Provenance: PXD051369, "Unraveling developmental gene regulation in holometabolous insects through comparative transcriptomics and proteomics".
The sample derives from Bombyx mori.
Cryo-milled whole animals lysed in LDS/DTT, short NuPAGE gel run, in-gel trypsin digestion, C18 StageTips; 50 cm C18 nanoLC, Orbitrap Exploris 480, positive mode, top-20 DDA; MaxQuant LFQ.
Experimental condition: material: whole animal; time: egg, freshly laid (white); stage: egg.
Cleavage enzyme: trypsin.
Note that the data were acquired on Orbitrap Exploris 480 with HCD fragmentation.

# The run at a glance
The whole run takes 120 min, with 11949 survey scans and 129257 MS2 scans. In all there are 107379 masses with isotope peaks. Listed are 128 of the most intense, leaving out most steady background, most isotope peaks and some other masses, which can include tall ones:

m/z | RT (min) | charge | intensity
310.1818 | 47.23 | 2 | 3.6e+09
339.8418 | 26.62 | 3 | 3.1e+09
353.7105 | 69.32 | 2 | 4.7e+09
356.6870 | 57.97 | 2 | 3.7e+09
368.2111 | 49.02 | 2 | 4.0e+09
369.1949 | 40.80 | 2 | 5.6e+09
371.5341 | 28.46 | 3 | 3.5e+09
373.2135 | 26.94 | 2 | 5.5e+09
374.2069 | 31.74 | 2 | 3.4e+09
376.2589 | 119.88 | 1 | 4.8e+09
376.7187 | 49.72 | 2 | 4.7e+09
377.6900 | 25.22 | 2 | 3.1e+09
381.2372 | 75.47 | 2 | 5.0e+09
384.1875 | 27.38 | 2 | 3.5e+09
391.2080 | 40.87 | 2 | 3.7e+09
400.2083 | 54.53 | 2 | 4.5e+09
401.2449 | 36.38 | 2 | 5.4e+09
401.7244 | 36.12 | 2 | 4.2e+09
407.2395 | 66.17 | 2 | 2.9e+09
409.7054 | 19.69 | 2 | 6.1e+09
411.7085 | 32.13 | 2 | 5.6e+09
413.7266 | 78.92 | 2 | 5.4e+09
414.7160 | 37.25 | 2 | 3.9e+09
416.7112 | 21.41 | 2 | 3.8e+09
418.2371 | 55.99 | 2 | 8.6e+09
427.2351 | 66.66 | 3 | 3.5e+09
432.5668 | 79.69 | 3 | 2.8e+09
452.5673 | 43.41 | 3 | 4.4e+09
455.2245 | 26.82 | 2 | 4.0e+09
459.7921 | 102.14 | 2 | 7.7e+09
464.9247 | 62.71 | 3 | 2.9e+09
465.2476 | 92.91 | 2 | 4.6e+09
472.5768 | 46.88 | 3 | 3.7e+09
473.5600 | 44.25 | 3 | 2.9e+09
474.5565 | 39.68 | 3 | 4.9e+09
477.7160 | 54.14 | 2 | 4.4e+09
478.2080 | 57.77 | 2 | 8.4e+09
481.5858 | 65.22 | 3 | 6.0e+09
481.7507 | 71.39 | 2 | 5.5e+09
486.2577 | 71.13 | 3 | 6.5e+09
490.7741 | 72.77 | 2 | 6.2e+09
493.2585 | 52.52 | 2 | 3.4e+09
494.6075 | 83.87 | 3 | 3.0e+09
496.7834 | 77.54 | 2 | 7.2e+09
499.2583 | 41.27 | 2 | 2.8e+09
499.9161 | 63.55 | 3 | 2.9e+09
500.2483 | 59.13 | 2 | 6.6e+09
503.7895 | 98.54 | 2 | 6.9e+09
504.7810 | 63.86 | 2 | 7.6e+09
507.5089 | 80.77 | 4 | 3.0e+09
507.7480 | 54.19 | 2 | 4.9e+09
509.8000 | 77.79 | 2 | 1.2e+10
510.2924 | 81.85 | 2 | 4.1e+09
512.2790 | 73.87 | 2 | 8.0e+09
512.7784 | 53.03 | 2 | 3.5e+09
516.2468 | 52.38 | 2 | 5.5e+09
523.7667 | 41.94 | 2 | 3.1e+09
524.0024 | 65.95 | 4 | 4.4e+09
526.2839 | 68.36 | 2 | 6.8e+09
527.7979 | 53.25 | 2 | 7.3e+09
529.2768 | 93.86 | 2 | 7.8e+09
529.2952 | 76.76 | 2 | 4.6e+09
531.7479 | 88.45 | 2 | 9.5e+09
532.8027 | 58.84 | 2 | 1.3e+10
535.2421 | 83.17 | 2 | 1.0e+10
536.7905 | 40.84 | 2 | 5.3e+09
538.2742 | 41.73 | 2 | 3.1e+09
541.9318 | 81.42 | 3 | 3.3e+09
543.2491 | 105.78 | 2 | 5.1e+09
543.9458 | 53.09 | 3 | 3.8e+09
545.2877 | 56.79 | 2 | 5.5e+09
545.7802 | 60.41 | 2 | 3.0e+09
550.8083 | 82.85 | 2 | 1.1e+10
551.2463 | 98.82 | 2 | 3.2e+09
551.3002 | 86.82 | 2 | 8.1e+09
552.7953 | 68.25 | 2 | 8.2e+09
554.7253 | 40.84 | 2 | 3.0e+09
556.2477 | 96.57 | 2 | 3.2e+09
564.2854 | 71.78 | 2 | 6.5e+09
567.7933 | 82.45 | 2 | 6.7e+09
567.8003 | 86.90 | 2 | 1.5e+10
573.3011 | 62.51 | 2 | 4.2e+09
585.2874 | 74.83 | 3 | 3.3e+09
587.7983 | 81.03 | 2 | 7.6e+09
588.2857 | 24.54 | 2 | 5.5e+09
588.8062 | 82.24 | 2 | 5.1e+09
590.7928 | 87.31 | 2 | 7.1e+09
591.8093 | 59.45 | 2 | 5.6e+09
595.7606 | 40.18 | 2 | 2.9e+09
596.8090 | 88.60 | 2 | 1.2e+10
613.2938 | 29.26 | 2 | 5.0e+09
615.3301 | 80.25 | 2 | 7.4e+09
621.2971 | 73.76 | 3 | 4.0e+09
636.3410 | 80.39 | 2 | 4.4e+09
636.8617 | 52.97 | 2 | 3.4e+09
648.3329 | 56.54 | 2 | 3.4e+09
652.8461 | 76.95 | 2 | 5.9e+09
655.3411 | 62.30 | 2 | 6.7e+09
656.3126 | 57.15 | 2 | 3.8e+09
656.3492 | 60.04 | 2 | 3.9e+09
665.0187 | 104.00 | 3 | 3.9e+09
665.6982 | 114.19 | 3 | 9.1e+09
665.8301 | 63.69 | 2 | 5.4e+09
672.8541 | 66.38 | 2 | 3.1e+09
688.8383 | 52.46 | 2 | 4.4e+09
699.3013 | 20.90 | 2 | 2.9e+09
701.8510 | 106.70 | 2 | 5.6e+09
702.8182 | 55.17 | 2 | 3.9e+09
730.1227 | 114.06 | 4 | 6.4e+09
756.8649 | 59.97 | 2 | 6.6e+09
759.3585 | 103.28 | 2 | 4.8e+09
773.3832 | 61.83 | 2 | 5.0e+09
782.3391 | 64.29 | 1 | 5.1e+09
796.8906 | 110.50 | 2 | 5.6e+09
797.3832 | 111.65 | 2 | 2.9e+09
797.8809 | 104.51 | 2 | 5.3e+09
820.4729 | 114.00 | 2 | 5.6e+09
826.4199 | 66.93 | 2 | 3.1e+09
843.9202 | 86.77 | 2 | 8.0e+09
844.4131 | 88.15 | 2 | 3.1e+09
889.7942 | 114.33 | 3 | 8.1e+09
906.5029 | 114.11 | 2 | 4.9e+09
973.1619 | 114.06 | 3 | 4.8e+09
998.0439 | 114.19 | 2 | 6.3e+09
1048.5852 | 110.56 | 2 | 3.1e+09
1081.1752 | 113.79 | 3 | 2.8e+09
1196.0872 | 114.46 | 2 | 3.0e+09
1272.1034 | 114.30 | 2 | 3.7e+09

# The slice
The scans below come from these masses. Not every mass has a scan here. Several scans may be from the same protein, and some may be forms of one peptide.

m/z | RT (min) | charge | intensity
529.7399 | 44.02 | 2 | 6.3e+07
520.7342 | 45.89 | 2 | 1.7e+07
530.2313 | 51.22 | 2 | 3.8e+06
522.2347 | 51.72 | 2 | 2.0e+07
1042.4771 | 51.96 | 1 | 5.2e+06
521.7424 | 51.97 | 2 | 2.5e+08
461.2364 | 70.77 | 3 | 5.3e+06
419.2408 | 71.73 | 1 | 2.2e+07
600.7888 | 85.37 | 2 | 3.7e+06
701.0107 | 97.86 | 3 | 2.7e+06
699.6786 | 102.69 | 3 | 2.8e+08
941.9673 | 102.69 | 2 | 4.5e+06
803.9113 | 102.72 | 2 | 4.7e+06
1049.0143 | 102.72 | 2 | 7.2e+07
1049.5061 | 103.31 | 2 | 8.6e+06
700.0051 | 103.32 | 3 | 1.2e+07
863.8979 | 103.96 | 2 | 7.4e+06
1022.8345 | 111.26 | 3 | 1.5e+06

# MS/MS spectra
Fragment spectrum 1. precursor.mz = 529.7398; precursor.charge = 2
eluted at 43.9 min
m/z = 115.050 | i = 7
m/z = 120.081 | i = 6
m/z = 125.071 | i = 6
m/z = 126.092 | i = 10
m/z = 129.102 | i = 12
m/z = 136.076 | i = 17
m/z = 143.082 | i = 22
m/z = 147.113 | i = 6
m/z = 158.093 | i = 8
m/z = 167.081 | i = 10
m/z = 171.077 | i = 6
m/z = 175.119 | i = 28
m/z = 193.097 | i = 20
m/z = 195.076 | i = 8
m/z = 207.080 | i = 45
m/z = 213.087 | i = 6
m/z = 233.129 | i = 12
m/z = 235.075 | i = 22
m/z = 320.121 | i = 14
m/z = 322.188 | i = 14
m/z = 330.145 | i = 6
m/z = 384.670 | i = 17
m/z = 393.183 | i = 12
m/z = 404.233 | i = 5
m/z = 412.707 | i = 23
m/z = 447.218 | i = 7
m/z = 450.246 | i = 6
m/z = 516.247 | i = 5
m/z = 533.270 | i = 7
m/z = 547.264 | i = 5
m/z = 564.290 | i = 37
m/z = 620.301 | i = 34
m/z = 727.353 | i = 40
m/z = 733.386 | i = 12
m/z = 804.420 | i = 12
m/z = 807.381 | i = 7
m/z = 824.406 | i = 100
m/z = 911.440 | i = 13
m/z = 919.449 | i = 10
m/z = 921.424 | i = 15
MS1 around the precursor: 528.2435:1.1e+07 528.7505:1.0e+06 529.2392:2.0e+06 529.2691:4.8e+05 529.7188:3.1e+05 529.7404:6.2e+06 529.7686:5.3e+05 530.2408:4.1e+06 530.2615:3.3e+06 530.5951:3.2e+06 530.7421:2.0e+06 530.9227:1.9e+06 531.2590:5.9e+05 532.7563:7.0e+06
Peak annotations:
y1 +R 175.119
y2 +F 322.188
y3 +Q 450.246
y4 +N 564.290
y5 +Y 727.353
y6 +P 824.406
y6 2+ 412.707
y7 +S 911.440
b2 +M[+15.9949]S 235.075
y1-NH3 158.093
y4-NH3 547.264
y6-NH3 807.381
y7-H2O 2+ 447.218
b2-CH4SO 171.077
a2 207.080
imm F 120.081
imm Y 136.076
Candidate sequences: {"M[+15.9949]SPYNQFR": "secure, 99%"}
Source protein: SHSP domain-containing protein (101736652, A0A8R1WFA8)

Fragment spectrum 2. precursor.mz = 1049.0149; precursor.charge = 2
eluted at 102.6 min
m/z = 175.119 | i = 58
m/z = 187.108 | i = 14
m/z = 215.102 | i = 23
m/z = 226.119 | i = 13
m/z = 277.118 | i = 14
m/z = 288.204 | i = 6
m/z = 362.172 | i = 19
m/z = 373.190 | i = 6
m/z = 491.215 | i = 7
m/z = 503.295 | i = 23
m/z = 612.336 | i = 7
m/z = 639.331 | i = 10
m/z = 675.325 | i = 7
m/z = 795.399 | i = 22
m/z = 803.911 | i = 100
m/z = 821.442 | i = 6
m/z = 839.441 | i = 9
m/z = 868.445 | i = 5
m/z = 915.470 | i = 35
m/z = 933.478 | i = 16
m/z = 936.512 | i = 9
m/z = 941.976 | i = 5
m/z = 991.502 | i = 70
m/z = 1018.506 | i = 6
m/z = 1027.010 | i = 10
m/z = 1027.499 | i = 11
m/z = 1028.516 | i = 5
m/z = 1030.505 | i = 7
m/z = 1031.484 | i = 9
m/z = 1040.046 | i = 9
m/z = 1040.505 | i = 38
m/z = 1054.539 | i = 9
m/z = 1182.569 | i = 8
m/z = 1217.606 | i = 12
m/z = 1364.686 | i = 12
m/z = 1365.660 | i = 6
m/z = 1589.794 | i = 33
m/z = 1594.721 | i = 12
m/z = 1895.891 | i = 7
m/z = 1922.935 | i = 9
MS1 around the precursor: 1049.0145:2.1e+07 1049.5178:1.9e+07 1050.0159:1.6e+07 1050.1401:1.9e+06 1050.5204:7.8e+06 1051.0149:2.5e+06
Peak annotations:
y1 +R 175.119
y2 +L 288.204
y4 +NT 503.295
y7 +PWE 915.470
y12 2+ 803.911
y14 2+ +FE 941.976
y15 2+ +V 991.502
b2 +DV 215.102
b3 +F 362.172
b4 +E 491.215
b9 1182.569
y8-NH3 1054.539
y9-NH3 1217.606
y10-NH3 1364.686
y12-NH3 1589.794
y12-NH3 2+ 795.399
a2 187.108
parent-NH3 2+ 1040.505
internal-PQ 226.119
internal-FE 277.118
internal-PQF 373.190
Candidate sequences: {"DVFEPQFYRPWENTLR": "secure, 99%"}
Source protein: SHSP domain-containing protein (101736652, A0A8R1WFA8)

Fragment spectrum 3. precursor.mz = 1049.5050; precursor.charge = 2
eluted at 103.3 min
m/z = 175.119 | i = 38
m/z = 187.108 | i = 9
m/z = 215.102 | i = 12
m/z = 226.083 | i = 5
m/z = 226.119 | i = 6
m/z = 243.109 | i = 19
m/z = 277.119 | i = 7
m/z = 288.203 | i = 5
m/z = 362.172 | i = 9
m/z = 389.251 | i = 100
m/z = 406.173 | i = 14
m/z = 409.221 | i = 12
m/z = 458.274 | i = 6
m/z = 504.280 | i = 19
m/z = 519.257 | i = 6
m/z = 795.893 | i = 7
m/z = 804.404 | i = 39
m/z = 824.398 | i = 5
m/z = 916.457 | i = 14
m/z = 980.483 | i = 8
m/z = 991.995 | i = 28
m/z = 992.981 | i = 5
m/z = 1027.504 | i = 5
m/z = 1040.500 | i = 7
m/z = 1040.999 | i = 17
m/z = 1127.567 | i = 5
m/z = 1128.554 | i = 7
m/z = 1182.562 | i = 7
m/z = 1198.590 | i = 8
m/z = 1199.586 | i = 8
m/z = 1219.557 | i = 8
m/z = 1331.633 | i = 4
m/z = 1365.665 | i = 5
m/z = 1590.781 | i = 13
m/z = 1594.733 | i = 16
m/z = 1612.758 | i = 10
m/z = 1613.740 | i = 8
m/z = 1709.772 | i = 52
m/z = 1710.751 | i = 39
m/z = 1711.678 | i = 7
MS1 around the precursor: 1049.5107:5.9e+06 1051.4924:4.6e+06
Relative to scan 2, this peptide measures about 0.98 Da heavier. Shared peaks include that scan's b2, b3, b9, y1 and y2. Moved by the same mass, divided by the ion's charge: that scan's y4 to 504.280, y7 to 916.457, y12 2+ to 804.404, y15 2+ to 991.995.
Peak annotations:
y1 +R 175.119
y2 +L 288.203
y3 +T 389.251
y4 +N[+0.9840] 504.280
y7 +PWE 916.457
y12 2+ 804.404
y15 2+ +VFE 991.995
b2 +DV 215.102
b3 +F 362.172
b9 1182.562
b12 +PWE 1594.733
b13 +N[+0.9840] 1709.772
y10-NH3 1365.665
y12-NH3 1590.781
y12-NH3 2+ 795.893
a2 187.108
parent-H2O 2+ 1040.500
parent-NH3 2+ 1040.999
internal-PQ 226.119
internal-FE 277.119
Candidate sequences: {"DVFEPQFYRPWEN[+0.9840]TLR": "secure, 99%"}
Source protein: SHSP domain-containing protein (101736652, A0A8R1WFA8)

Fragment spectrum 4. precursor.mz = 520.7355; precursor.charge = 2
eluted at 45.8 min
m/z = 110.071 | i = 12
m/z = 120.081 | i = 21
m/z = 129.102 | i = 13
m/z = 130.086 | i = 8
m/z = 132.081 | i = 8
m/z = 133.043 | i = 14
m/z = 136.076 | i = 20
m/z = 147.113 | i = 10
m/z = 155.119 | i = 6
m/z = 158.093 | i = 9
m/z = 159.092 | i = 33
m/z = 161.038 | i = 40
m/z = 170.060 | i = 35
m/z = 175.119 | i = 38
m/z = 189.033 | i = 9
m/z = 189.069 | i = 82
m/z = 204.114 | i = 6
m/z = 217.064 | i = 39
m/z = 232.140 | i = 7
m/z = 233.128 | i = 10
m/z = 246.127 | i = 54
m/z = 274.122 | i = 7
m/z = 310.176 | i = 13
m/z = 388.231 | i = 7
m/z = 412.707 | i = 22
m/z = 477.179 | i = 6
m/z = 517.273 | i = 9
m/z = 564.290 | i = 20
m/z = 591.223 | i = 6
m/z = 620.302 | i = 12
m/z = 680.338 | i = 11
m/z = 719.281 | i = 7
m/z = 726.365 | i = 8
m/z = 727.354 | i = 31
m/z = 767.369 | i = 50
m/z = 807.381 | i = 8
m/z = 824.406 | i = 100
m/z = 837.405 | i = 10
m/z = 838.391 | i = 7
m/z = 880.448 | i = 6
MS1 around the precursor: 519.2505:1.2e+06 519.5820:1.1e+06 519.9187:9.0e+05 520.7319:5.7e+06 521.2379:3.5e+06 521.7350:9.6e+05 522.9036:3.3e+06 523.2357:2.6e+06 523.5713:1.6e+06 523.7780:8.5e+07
Compared with scan 1, this peptide measures about 18.01 Da lighter. The peaks in common include that scan's y1, y4, y5, y6 and y6 2+. Shifted by that mass: scan 1's b2 to 217.064.
Peak annotations:
y1 +R 175.119
y4 +NQF 564.290
y5 +Y 727.354
y6 +P 824.406
y6 2+ 412.707
b2 +M[+15.9949]S[-18.0106] 217.064
b4 +PY 477.179
b5 +N 591.223
b6 +Q 719.281
y1-NH3 158.093
y6-NH3 807.381
a2 189.069
imm F 120.081
imm Y 136.076
Candidate sequences: {"M[+15.9949]S[-18.0106]PYNQFR": "probable, 90%"}
Source protein: SHSP domain-containing protein (101736652, A0A8R1WFA8)

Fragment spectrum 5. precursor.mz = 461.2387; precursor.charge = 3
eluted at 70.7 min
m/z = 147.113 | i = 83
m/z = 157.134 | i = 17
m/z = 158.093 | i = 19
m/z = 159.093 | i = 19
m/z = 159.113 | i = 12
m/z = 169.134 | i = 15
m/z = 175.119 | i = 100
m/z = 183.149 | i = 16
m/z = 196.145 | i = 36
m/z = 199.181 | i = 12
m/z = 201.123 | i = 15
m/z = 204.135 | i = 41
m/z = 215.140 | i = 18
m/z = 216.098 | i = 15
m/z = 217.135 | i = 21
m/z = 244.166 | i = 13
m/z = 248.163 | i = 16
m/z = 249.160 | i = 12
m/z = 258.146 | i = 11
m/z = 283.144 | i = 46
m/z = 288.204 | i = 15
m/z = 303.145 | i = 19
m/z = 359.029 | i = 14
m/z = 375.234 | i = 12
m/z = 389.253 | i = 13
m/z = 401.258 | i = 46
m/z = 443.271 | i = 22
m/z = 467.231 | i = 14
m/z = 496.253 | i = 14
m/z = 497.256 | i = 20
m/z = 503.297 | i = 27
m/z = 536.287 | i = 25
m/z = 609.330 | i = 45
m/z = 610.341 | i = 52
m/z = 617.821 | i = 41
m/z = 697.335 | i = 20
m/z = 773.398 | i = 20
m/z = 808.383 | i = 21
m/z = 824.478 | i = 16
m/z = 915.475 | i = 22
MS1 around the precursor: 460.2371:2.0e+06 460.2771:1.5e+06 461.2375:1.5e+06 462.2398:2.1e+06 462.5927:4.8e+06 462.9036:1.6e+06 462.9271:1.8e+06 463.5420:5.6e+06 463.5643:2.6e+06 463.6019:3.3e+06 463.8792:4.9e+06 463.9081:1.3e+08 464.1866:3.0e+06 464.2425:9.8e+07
Compared with scan 2, the neutral mass is about 715.32 Da lighter. Recurring here: that scan's y1, y2, y4 and y7.
Peak annotations:
y1 +R 175.119
y2 +L 288.204
y3 +T 389.253
y4 +N 503.297
y7 +PWE 915.475
y8 2+ +R 536.287
y9 2+ +Y 617.821
y1-NH3 158.093
a2 283.144
imm W 159.093
Candidate sequences: {"FYRPWENTLR": "secure, 99%"}
Source protein: SHSP domain-containing protein (101736652, A0A8R1WFA8)

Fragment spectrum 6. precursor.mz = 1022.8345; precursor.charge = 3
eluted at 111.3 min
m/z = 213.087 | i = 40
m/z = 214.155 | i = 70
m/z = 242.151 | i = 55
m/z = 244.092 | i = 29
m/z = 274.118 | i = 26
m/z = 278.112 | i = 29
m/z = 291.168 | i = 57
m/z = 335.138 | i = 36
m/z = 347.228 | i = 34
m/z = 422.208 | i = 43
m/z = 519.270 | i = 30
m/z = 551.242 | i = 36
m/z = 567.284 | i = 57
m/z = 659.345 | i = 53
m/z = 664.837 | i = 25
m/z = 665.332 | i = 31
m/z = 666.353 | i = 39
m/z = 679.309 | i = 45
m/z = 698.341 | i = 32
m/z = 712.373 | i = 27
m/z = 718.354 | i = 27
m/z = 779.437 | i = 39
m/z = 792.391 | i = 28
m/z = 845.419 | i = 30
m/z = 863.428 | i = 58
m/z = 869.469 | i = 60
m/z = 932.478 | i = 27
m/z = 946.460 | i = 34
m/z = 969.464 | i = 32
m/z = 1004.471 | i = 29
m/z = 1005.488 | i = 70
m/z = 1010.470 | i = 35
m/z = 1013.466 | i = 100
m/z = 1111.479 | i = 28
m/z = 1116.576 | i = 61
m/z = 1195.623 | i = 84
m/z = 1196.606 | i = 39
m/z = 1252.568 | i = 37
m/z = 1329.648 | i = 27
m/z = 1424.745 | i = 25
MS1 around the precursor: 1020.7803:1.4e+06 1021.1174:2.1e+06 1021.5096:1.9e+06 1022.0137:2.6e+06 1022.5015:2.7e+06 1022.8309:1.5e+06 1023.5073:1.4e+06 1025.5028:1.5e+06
Peak annotations:
y3 +GSK 291.168
y4 +M 422.208
y5 +E 551.242
y6 +Q 679.309
y7 +L 792.391
y8 +A 863.428
y9 +M[+15.9949] 1010.470
y11 +NQ 1252.568
b2 +QI 242.151
b12 2+ 712.373
y8-H2O 845.419
b5-NH3 567.284
a2 214.155
Candidate sequences: {"QIENVMKPIEQLTSAMNQM[+15.9949]ALQEMGSK with an M+1 precursor": "probable, 85%"}
Source protein: SHSP domain-containing protein (101736652, A0A8R1WFA8)

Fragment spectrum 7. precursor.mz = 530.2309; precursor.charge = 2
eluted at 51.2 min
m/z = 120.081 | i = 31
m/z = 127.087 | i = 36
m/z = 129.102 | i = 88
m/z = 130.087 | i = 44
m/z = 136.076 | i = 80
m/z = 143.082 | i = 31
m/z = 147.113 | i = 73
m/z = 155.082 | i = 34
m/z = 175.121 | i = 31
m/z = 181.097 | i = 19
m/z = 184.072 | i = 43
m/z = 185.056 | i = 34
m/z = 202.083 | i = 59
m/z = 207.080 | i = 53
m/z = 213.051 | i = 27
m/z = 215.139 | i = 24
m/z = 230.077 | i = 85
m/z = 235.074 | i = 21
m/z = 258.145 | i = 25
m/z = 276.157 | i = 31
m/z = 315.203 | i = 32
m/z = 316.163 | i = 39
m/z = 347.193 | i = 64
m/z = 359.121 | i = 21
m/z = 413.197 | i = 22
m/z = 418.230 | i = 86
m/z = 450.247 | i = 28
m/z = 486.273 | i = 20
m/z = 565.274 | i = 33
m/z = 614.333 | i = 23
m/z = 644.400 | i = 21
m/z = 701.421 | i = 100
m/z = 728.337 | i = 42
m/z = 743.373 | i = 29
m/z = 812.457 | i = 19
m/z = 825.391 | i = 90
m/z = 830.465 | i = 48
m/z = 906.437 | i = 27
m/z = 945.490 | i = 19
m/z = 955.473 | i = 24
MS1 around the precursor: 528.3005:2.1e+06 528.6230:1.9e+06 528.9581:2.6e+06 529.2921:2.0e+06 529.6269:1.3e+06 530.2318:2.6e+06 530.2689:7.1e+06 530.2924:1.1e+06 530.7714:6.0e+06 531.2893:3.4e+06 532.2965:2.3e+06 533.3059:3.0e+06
Against scan 1, the neutral mass is about 0.98 Da heavier. The peaks in common include that scan's b2, y1 and y3. Moved by the same mass, divided by the ion's charge: scan 1's y4 to 565.274, y5 to 728.337, y6 to 825.391, y6 2+ to 413.197.
Peak annotations:
y1 +R 175.121
y3 +QF 450.247
y4 +N[+0.9840] 565.274
y5 +Y 728.337
y6 +P 825.391
y6 2+ 413.197
b2 +M[+15.9949]S 235.074
a2 207.080
imm F 120.081
imm Y 136.076
Candidate sequences: {"M[+15.9949]SPYN[+0.9840]QFR": "secure, 98%"}
Source protein: SHSP domain-containing protein (101736652, A0A8R1WFA8)

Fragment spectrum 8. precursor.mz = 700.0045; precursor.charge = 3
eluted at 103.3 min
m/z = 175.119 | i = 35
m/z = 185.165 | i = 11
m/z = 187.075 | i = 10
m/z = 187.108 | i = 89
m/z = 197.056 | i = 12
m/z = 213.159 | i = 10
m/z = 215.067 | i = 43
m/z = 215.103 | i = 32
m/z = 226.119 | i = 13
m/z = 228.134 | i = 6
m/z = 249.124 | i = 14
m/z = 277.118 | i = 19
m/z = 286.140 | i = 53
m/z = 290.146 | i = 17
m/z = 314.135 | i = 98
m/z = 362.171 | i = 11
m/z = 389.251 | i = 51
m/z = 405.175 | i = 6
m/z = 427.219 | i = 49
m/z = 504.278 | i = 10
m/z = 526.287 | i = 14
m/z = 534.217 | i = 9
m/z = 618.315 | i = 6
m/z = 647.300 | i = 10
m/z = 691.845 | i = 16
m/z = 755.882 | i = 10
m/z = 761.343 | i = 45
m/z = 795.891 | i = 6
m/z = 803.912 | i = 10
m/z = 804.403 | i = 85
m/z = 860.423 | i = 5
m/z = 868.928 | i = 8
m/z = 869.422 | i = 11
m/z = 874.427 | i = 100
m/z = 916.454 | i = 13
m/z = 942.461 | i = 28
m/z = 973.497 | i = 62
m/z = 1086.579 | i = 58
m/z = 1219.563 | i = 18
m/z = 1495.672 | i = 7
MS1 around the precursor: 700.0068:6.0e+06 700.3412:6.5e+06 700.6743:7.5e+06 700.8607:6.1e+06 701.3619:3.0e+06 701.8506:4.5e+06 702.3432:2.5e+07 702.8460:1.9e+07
The same neutral mass as scan 3, in a different charge state and at about the same time. The peaks in common include that scan's b2, b3, y1, y3, y4, y7 and y12 2+.
Peak annotations:
y1 +R 175.119
y3 +TL 389.251
y4 +N[+0.9840] 504.278
y7 +PWE 916.454
y9 2+ +YR 618.315
y10 2+ +F 691.845
y11 2+ +Q 755.882
y12 2+ +P 804.403
y13 2+ +E 868.928
y14 2+ +F 942.461
b2 +DV 215.103
b3 +F 362.171
y12-NH3 2+ 795.891
a2 187.108
y13 2+ M+1 869.422
Candidate sequences: {"DVFEPQFYRPWEN[+0.9840]TLR": "secure, 99%"}
Source protein: SHSP domain-containing protein (101736652, A0A8R1WFA8)

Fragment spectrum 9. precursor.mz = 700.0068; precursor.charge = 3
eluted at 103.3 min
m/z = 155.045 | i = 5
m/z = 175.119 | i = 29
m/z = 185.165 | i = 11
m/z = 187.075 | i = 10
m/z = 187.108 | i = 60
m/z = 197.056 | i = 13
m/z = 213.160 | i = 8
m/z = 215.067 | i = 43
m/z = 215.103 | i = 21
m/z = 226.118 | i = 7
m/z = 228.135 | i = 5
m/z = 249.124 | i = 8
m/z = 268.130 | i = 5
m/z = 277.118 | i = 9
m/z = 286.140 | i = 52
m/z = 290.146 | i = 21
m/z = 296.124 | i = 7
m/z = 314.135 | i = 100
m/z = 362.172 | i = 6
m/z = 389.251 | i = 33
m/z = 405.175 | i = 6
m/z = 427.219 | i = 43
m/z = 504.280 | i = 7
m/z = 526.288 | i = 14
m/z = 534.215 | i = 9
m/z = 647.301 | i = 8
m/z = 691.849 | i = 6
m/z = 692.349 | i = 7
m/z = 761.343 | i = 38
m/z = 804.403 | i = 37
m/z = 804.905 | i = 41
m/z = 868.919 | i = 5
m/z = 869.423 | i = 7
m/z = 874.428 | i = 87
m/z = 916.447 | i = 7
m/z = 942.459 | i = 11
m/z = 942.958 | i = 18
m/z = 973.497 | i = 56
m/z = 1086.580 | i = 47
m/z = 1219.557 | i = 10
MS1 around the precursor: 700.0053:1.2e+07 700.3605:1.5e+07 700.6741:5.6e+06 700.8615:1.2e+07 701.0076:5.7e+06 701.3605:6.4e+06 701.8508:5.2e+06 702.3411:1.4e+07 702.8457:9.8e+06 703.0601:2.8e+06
The same neutral mass as scan 3, in a different charge state and at about the same time. Recurring here: scan 3's b2, b3, y1, y3, y4, y7 and y12 2+.
Peak annotations:
y1 +R 175.119
y3 +TL 389.251
y4 +N[+0.9840] 504.280
y7 +PWE 916.447
y10 2+ +FYR 691.849
y12 2+ +PQ 804.403
y13 2+ +E 868.919
y14 2+ +F 942.459
b2 +DV 215.103
b3 +F 362.172
a2 187.108
internal-PQFYR 692.349
y12 2+ M+1 804.905
y13 2+ M+1 869.423
y14 2+ M+1 942.958
Candidate sequences: {"DVFEPQFYRPWEN[+0.9840]TLR": "secure, 99%"}
Source protein: SHSP domain-containing protein (101736652, A0A8R1WFA8)

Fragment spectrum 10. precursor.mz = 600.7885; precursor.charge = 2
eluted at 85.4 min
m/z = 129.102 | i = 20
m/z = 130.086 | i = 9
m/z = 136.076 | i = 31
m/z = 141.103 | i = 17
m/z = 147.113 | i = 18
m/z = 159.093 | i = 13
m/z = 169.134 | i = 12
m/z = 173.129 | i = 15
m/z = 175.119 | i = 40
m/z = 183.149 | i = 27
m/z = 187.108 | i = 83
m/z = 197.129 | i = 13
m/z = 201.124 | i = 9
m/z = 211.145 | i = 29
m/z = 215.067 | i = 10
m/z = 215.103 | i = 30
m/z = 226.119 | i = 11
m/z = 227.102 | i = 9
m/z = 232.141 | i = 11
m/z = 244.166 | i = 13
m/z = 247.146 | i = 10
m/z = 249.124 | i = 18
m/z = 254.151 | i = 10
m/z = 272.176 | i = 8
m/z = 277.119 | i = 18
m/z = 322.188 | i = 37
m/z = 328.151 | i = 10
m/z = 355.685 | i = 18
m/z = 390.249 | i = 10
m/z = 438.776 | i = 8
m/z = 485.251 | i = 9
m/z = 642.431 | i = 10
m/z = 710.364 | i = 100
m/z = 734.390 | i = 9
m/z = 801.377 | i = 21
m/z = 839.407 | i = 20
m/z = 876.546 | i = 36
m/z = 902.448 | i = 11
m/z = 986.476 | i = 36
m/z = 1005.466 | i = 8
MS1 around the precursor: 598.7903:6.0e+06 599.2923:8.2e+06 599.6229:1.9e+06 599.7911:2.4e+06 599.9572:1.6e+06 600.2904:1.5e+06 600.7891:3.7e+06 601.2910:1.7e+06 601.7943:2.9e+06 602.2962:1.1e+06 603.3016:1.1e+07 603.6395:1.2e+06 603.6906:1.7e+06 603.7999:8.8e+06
Compared with scan 2, the neutral mass is about 896.45 Da lighter. The peaks in common include that scan's b2 and y1. Moved by the same mass, divided by the ion's charge: that scan's y12 2+ to 355.685 (y5 2+ here).
Peak annotations:
y1 +R 175.119
y3 +FY 485.251
y5 +PQ 710.364
y5 2+ 355.685
y6 +E 839.407
y7 +F 986.476
b2 +DV 215.103
a2 187.108
internal-PQ 226.119
internal-EP 227.102
internal-VF 247.146
internal-FE-CO 249.124
internal-FE 277.119
imm Y 136.076
Candidate sequences: {"DVFEPQFYR": "secure, 99%"}
Source protein: SHSP domain-containing protein (101736652, A0A8R1WFA8)

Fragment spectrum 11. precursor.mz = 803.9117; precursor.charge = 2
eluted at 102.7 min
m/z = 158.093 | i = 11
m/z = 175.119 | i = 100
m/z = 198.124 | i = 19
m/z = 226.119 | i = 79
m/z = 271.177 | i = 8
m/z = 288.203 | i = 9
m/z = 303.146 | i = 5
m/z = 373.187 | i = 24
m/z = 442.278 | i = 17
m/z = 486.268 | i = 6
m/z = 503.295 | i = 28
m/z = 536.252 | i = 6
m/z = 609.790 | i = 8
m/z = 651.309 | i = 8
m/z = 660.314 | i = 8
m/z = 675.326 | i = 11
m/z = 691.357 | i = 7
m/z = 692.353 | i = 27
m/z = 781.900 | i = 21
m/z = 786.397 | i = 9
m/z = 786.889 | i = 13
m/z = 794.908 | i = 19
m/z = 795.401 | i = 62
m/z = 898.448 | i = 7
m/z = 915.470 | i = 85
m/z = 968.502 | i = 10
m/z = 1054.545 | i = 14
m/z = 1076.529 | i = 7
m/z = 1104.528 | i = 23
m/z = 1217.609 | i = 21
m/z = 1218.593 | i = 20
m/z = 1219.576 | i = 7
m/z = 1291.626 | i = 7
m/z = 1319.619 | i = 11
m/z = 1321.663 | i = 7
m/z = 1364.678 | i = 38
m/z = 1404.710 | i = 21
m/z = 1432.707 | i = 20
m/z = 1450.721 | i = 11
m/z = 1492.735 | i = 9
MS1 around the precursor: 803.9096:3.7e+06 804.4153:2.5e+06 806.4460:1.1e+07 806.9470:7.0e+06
Compared with scan 5, the neutral mass is about 225.11 Da heavier. Shared peaks include scan 5's y1, y2, y4 and y7.
Peak annotations:
y1 +R 175.119
y2 +L 288.203
y4 +NT 503.295
y7 +PWE 915.470
y10 2+ +FYR 691.357
b2 +PQ 226.119
b3 +F 373.187
b4 +Y 536.252
b5 +R 692.353
b8 +PWE 1104.528
b9 2+ +N 609.790
b10 +T 1319.619
b10 2+ 660.314
b11 +L 1432.707
y1-NH3 158.093
y2-NH3 271.177
y4-NH3 486.268
y7-NH3 898.448
y8-NH3 1054.545
y9-NH3 1217.609
y10-NH3 1364.678
y11-NH3 1492.735
b5-NH3 675.326
b10-H2O 2+ 651.309
a2 198.124
a8 1076.529
a10 1291.626
a11 1404.710
parent-H2O 2+ 794.908
parent-NH3 2+ 795.401
Candidate sequences: {"PQFYRPWENTLR": "secure, 99%"}
Source protein: SHSP domain-containing protein (101736652, A0A8R1WFA8)

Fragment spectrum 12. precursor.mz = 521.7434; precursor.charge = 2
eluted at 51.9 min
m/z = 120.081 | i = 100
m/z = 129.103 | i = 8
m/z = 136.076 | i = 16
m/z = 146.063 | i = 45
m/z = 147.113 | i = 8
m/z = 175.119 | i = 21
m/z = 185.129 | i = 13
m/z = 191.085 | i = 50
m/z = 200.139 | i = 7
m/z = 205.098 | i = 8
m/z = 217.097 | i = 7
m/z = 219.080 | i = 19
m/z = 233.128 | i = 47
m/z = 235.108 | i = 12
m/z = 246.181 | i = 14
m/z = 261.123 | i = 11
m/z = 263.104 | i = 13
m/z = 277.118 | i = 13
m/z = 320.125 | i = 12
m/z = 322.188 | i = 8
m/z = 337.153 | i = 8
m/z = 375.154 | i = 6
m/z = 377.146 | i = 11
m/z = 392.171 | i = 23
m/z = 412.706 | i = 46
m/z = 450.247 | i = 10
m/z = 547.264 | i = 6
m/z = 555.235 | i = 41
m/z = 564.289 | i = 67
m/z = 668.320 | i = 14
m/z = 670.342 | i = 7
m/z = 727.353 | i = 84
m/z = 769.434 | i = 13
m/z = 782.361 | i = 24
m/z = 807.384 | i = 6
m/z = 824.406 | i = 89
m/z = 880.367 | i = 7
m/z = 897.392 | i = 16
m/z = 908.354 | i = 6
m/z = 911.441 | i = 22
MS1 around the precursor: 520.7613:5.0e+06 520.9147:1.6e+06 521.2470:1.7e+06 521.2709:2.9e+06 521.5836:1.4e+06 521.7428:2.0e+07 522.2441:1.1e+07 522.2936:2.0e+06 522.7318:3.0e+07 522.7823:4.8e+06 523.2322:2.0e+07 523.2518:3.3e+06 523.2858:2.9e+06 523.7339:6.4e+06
Against scan 1, the neutral mass is about 15.99 Da lighter. Recurring here: that scan's y1, y2, y3, y4, y5, y6, y6 2+ and y7. Moved by the same mass: scan 1's b2 to 219.080.
Peak annotations:
y1 +R 175.119
y2 +F 322.188
y3 +Q 450.247
y4 +N 564.289
y5 +Y 727.353
y6 +P 824.406
y6 2+ 412.706
y7 +S 911.441
b2 +MS 219.080
y4-NH3 547.264
y6-NH3 807.384
a2 191.085
internal-PY-CO 233.128
internal-PY 261.123
imm F 120.081
imm Y 136.076
Candidate sequences: {"MSPYNQFR": "secure, 99%"}
Source protein: SHSP domain-containing protein (101736652, A0A8R1WFA8)

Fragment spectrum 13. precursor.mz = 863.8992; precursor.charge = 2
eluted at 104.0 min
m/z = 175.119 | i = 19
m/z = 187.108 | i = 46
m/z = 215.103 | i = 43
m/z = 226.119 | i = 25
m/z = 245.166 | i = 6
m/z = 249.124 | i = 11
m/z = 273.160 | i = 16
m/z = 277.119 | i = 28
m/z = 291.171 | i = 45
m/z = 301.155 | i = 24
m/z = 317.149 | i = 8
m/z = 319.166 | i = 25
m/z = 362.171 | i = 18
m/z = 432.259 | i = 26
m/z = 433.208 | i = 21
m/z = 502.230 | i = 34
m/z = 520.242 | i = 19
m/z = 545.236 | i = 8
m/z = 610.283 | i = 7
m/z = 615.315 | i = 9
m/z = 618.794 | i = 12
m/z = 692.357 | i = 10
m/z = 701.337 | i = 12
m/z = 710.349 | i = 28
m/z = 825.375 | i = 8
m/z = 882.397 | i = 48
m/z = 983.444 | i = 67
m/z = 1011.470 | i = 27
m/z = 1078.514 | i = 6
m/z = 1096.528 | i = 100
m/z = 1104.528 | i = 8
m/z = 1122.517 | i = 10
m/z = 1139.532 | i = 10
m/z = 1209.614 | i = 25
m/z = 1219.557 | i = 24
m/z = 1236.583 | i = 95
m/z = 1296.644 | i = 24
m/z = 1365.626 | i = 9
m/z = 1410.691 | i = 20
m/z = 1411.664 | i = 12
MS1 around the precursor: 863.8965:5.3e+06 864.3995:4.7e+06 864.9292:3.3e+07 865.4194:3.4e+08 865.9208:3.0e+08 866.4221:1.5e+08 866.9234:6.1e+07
Against scan 2, the neutral mass is about 370.23 Da lighter. Recurring here: that scan's b2 and b3. Moved by the same mass, divided by the ion's charge: that scan's y7 to 545.236 (y4 here), y12 2+ to 618.794 (y9 2+ here).
Peak annotations:
y4 545.236
y5 +R 701.337
y7 +FY 1011.470
y8 +Q 1139.532
y9 +P 1236.583
y9 2+ 618.794
y10 +E 1365.626
b2 +DV 215.103
b3 +F 362.171
y9-NH3 1219.557
y9-NH3 2+ 610.283
a2 187.108
internal-FEPQ 502.230
internal-PQFYR 692.357
Candidate sequences: {"DVFEPQFYRPWEN": "secure, 99%"}
Source protein: SHSP domain-containing protein (101736652, A0A8R1WFA8)

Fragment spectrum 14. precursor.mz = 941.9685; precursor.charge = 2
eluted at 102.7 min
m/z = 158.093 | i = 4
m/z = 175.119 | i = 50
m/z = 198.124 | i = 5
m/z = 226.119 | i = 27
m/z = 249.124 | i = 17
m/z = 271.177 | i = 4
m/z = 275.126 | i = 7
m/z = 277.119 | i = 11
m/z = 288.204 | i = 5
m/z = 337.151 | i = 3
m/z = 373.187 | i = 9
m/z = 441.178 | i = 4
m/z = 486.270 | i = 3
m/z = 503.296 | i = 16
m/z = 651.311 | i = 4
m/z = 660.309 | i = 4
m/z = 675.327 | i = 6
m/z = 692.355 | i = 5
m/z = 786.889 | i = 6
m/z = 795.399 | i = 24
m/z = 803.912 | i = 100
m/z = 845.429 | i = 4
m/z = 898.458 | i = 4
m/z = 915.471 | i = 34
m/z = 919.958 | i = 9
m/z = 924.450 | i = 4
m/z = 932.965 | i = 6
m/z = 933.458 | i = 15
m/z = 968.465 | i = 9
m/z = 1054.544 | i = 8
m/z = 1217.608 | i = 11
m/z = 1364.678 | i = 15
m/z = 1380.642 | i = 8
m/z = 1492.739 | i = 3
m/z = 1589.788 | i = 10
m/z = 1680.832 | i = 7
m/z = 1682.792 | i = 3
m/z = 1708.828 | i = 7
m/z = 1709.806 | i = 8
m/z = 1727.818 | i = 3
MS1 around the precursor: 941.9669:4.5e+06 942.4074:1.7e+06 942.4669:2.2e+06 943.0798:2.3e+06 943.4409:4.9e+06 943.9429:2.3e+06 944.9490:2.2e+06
Compared with scan 2, this peptide measures about 214.09 Da lighter. The two peak together, so the shorter may have broken off the longer in the ion source. Recurring here: that scan's y1, y2, y4, y7 and y12 2+. Shifted by that mass: scan 2's b4 to 277.119 (b2 here), b9 to 968.465 (b7 here).
Peak annotations:
y1 +R 175.119
y2 +L 288.204
y4 +NT 503.296
y7 +PWE 915.471
y12 2+ 803.912
b2 +FE 277.119
b7 968.465
b10 +PWE 1380.642
b13 +NTL 1708.828
y1-NH3 158.093
y2-NH3 271.177
y4-NH3 486.270
y8-NH3 1054.544
y9-NH3 1217.608
y10-NH3 1364.678
y11-NH3 1492.739
y12-NH3 1589.788
y12-NH3 2+ 795.399
a2 249.124
parent-H2O 2+ 932.965
parent-NH3 2+ 933.458
internal-PQ-CO 198.124
internal-PQ 226.119
internal-PQF 373.187
internal-PQFYR 692.355
Candidate sequences: {"FEPQFYRPWENTLR": "probable, 90%"}
Source protein: SHSP domain-containing protein (101736652, A0A8R1WFA8)

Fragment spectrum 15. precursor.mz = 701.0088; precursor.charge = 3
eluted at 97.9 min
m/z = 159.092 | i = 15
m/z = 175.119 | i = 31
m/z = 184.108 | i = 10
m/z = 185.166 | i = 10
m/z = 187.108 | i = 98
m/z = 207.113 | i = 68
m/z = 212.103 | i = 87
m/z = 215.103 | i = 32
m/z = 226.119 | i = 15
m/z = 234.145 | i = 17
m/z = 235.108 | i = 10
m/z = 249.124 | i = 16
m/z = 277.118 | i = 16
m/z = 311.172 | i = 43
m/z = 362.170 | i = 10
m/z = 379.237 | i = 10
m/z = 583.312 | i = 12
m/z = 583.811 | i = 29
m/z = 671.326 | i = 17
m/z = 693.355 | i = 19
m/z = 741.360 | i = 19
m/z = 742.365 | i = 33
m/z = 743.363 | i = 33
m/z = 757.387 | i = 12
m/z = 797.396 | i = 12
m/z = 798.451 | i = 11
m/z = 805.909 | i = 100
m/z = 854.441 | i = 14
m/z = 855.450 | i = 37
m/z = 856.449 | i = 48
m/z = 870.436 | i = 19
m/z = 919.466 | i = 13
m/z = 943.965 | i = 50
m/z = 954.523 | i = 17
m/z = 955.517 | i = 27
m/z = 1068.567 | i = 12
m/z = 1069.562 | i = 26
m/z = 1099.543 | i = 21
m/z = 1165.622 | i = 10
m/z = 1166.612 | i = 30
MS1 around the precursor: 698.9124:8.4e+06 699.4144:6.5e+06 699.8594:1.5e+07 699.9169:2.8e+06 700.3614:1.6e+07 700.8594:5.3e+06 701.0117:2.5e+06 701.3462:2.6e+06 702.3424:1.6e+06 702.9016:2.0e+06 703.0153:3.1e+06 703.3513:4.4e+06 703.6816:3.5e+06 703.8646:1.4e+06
Peak annotations:
y1 +R 175.119
y7 919.466
y10 2+ +FYR 693.355
y11 2+ +Q 757.387
y12 2+ +P 805.909
y13 2+ +E 870.436
y14 2+ +F 943.965
b2 +DV 215.103
b3 +F 362.170
y12-NH3 2+ 797.396
a2 187.108
imm W 159.092
Candidate sequences: {"DVFEPQFYRPW[+3.9949]ENTLR": "outside chance, 35%"}
Source protein: SHSP domain-containing protein (101736652, A0A8R1WFA8), if the peptide is right

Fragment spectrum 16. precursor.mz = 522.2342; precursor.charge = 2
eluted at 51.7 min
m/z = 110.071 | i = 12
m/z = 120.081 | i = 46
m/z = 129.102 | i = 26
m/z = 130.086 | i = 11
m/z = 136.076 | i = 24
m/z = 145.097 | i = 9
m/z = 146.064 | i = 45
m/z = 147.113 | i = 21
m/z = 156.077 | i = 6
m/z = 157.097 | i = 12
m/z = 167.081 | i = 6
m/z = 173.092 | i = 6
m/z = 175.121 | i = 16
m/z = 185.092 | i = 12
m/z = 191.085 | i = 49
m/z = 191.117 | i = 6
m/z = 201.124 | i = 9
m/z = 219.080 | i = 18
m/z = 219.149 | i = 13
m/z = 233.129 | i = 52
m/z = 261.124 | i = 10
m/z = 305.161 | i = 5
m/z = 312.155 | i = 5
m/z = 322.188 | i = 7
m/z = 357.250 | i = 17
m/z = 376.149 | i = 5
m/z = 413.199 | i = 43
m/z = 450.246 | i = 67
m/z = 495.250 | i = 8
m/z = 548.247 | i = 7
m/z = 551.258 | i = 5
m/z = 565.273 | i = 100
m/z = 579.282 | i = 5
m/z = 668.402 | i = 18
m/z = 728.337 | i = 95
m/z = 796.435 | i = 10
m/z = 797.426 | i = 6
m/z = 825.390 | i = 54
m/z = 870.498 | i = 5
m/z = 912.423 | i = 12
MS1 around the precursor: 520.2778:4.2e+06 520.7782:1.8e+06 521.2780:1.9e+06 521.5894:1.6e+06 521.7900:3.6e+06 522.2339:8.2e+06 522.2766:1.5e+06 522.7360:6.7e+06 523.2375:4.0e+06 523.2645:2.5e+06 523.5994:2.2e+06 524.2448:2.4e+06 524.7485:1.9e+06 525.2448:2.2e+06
Against scan 12, this peptide measures about 0.98 Da heavier. Recurring here: scan 12's b2, y1, y2 and y3. Shifted by that mass, divided by the ion's charge: that scan's y4 to 565.273, y5 to 728.337, y6 to 825.390, y6 2+ to 413.199, y7 to 912.423.
Peak annotations:
y1 +R 175.121
y2 +F 322.188
y3 +Q 450.246
y4 +N[+0.9840] 565.273
y5 +Y 728.337
y6 +P 825.390
y6 2+ 413.199
y7 +S 912.423
b2 +MS 219.080
y2-NH3 305.161
y4-NH3 548.247
a2 191.085
internal-SP-CO 157.097
internal-SP-H2O 167.081
internal-SP 185.092
internal-PY-CO 233.129
internal-PY 261.124
internal-PYN[+0.9840] 376.149
imm F 120.081
imm Y 136.076
Candidate sequences: {"MSPYN[+0.9840]QFR": "secure, 98%"}
Source protein: SHSP domain-containing protein (101736652, A0A8R1WFA8)

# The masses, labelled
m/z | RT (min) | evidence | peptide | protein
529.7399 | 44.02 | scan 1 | M[+15.9949]SPYNQFR | SHSP domain-containing protein (A0A8R1WFA8)
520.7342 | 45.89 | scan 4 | M[+15.9949]S[-18.0106]PYNQFR | SHSP domain-containing protein (A0A8R1WFA8)
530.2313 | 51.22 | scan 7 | M[+15.9949]SPYN[+0.9840]QFR | SHSP domain-containing protein (A0A8R1WFA8)
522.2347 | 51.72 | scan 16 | MSPYN[+0.9840]QFR | SHSP domain-containing protein (A0A8R1WFA8)
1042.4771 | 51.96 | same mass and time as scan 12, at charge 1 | MSPYNQFR | SHSP domain-containing protein (A0A8R1WFA8)
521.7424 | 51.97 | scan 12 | MSPYNQFR | SHSP domain-containing protein (A0A8R1WFA8)
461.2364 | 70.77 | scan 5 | FYRPWENTLR | SHSP domain-containing protein (A0A8R1WFA8)
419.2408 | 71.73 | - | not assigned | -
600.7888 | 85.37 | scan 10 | DVFEPQFYR | SHSP domain-containing protein (A0A8R1WFA8)
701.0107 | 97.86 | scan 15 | DVFEPQFYRPW[+3.9949]ENTLR (only a guess) | SHSP domain-containing protein (A0A8R1WFA8), if the peptide is right
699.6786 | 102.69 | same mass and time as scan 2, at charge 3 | DVFEPQFYRPWENTLR | SHSP domain-containing protein (A0A8R1WFA8)
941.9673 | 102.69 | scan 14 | FEPQFYRPWENTLR | SHSP domain-containing protein (A0A8R1WFA8)
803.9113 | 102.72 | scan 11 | PQFYRPWENTLR | SHSP domain-containing protein (A0A8R1WFA8)
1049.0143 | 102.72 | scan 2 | DVFEPQFYRPWENTLR | SHSP domain-containing protein (A0A8R1WFA8)
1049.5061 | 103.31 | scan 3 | DVFEPQFYRPWEN[+0.9840]TLR | SHSP domain-containing protein (A0A8R1WFA8)
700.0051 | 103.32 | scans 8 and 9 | DVFEPQFYRPWEN[+0.9840]TLR | SHSP domain-containing protein (A0A8R1WFA8)
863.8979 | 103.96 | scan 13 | DVFEPQFYRPWEN | SHSP domain-containing protein (A0A8R1WFA8)
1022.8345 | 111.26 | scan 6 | QIENVMKPIEQLTSAMNQM[+15.9949]ALQEMGSK with an M+1 precursor | SHSP domain-containing protein (A0A8R1WFA8)

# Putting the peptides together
- Scans 1, 2, 3, 4, 5, 6, 7, 8, 9, 10, 11, 12, 13, 14 and 16: 8 peptides of SHSP domain-containing protein (101736652, A0A8R1WFA8). These scans cover residues 44-94 of its 210 residues. Scan 15 may belong here too.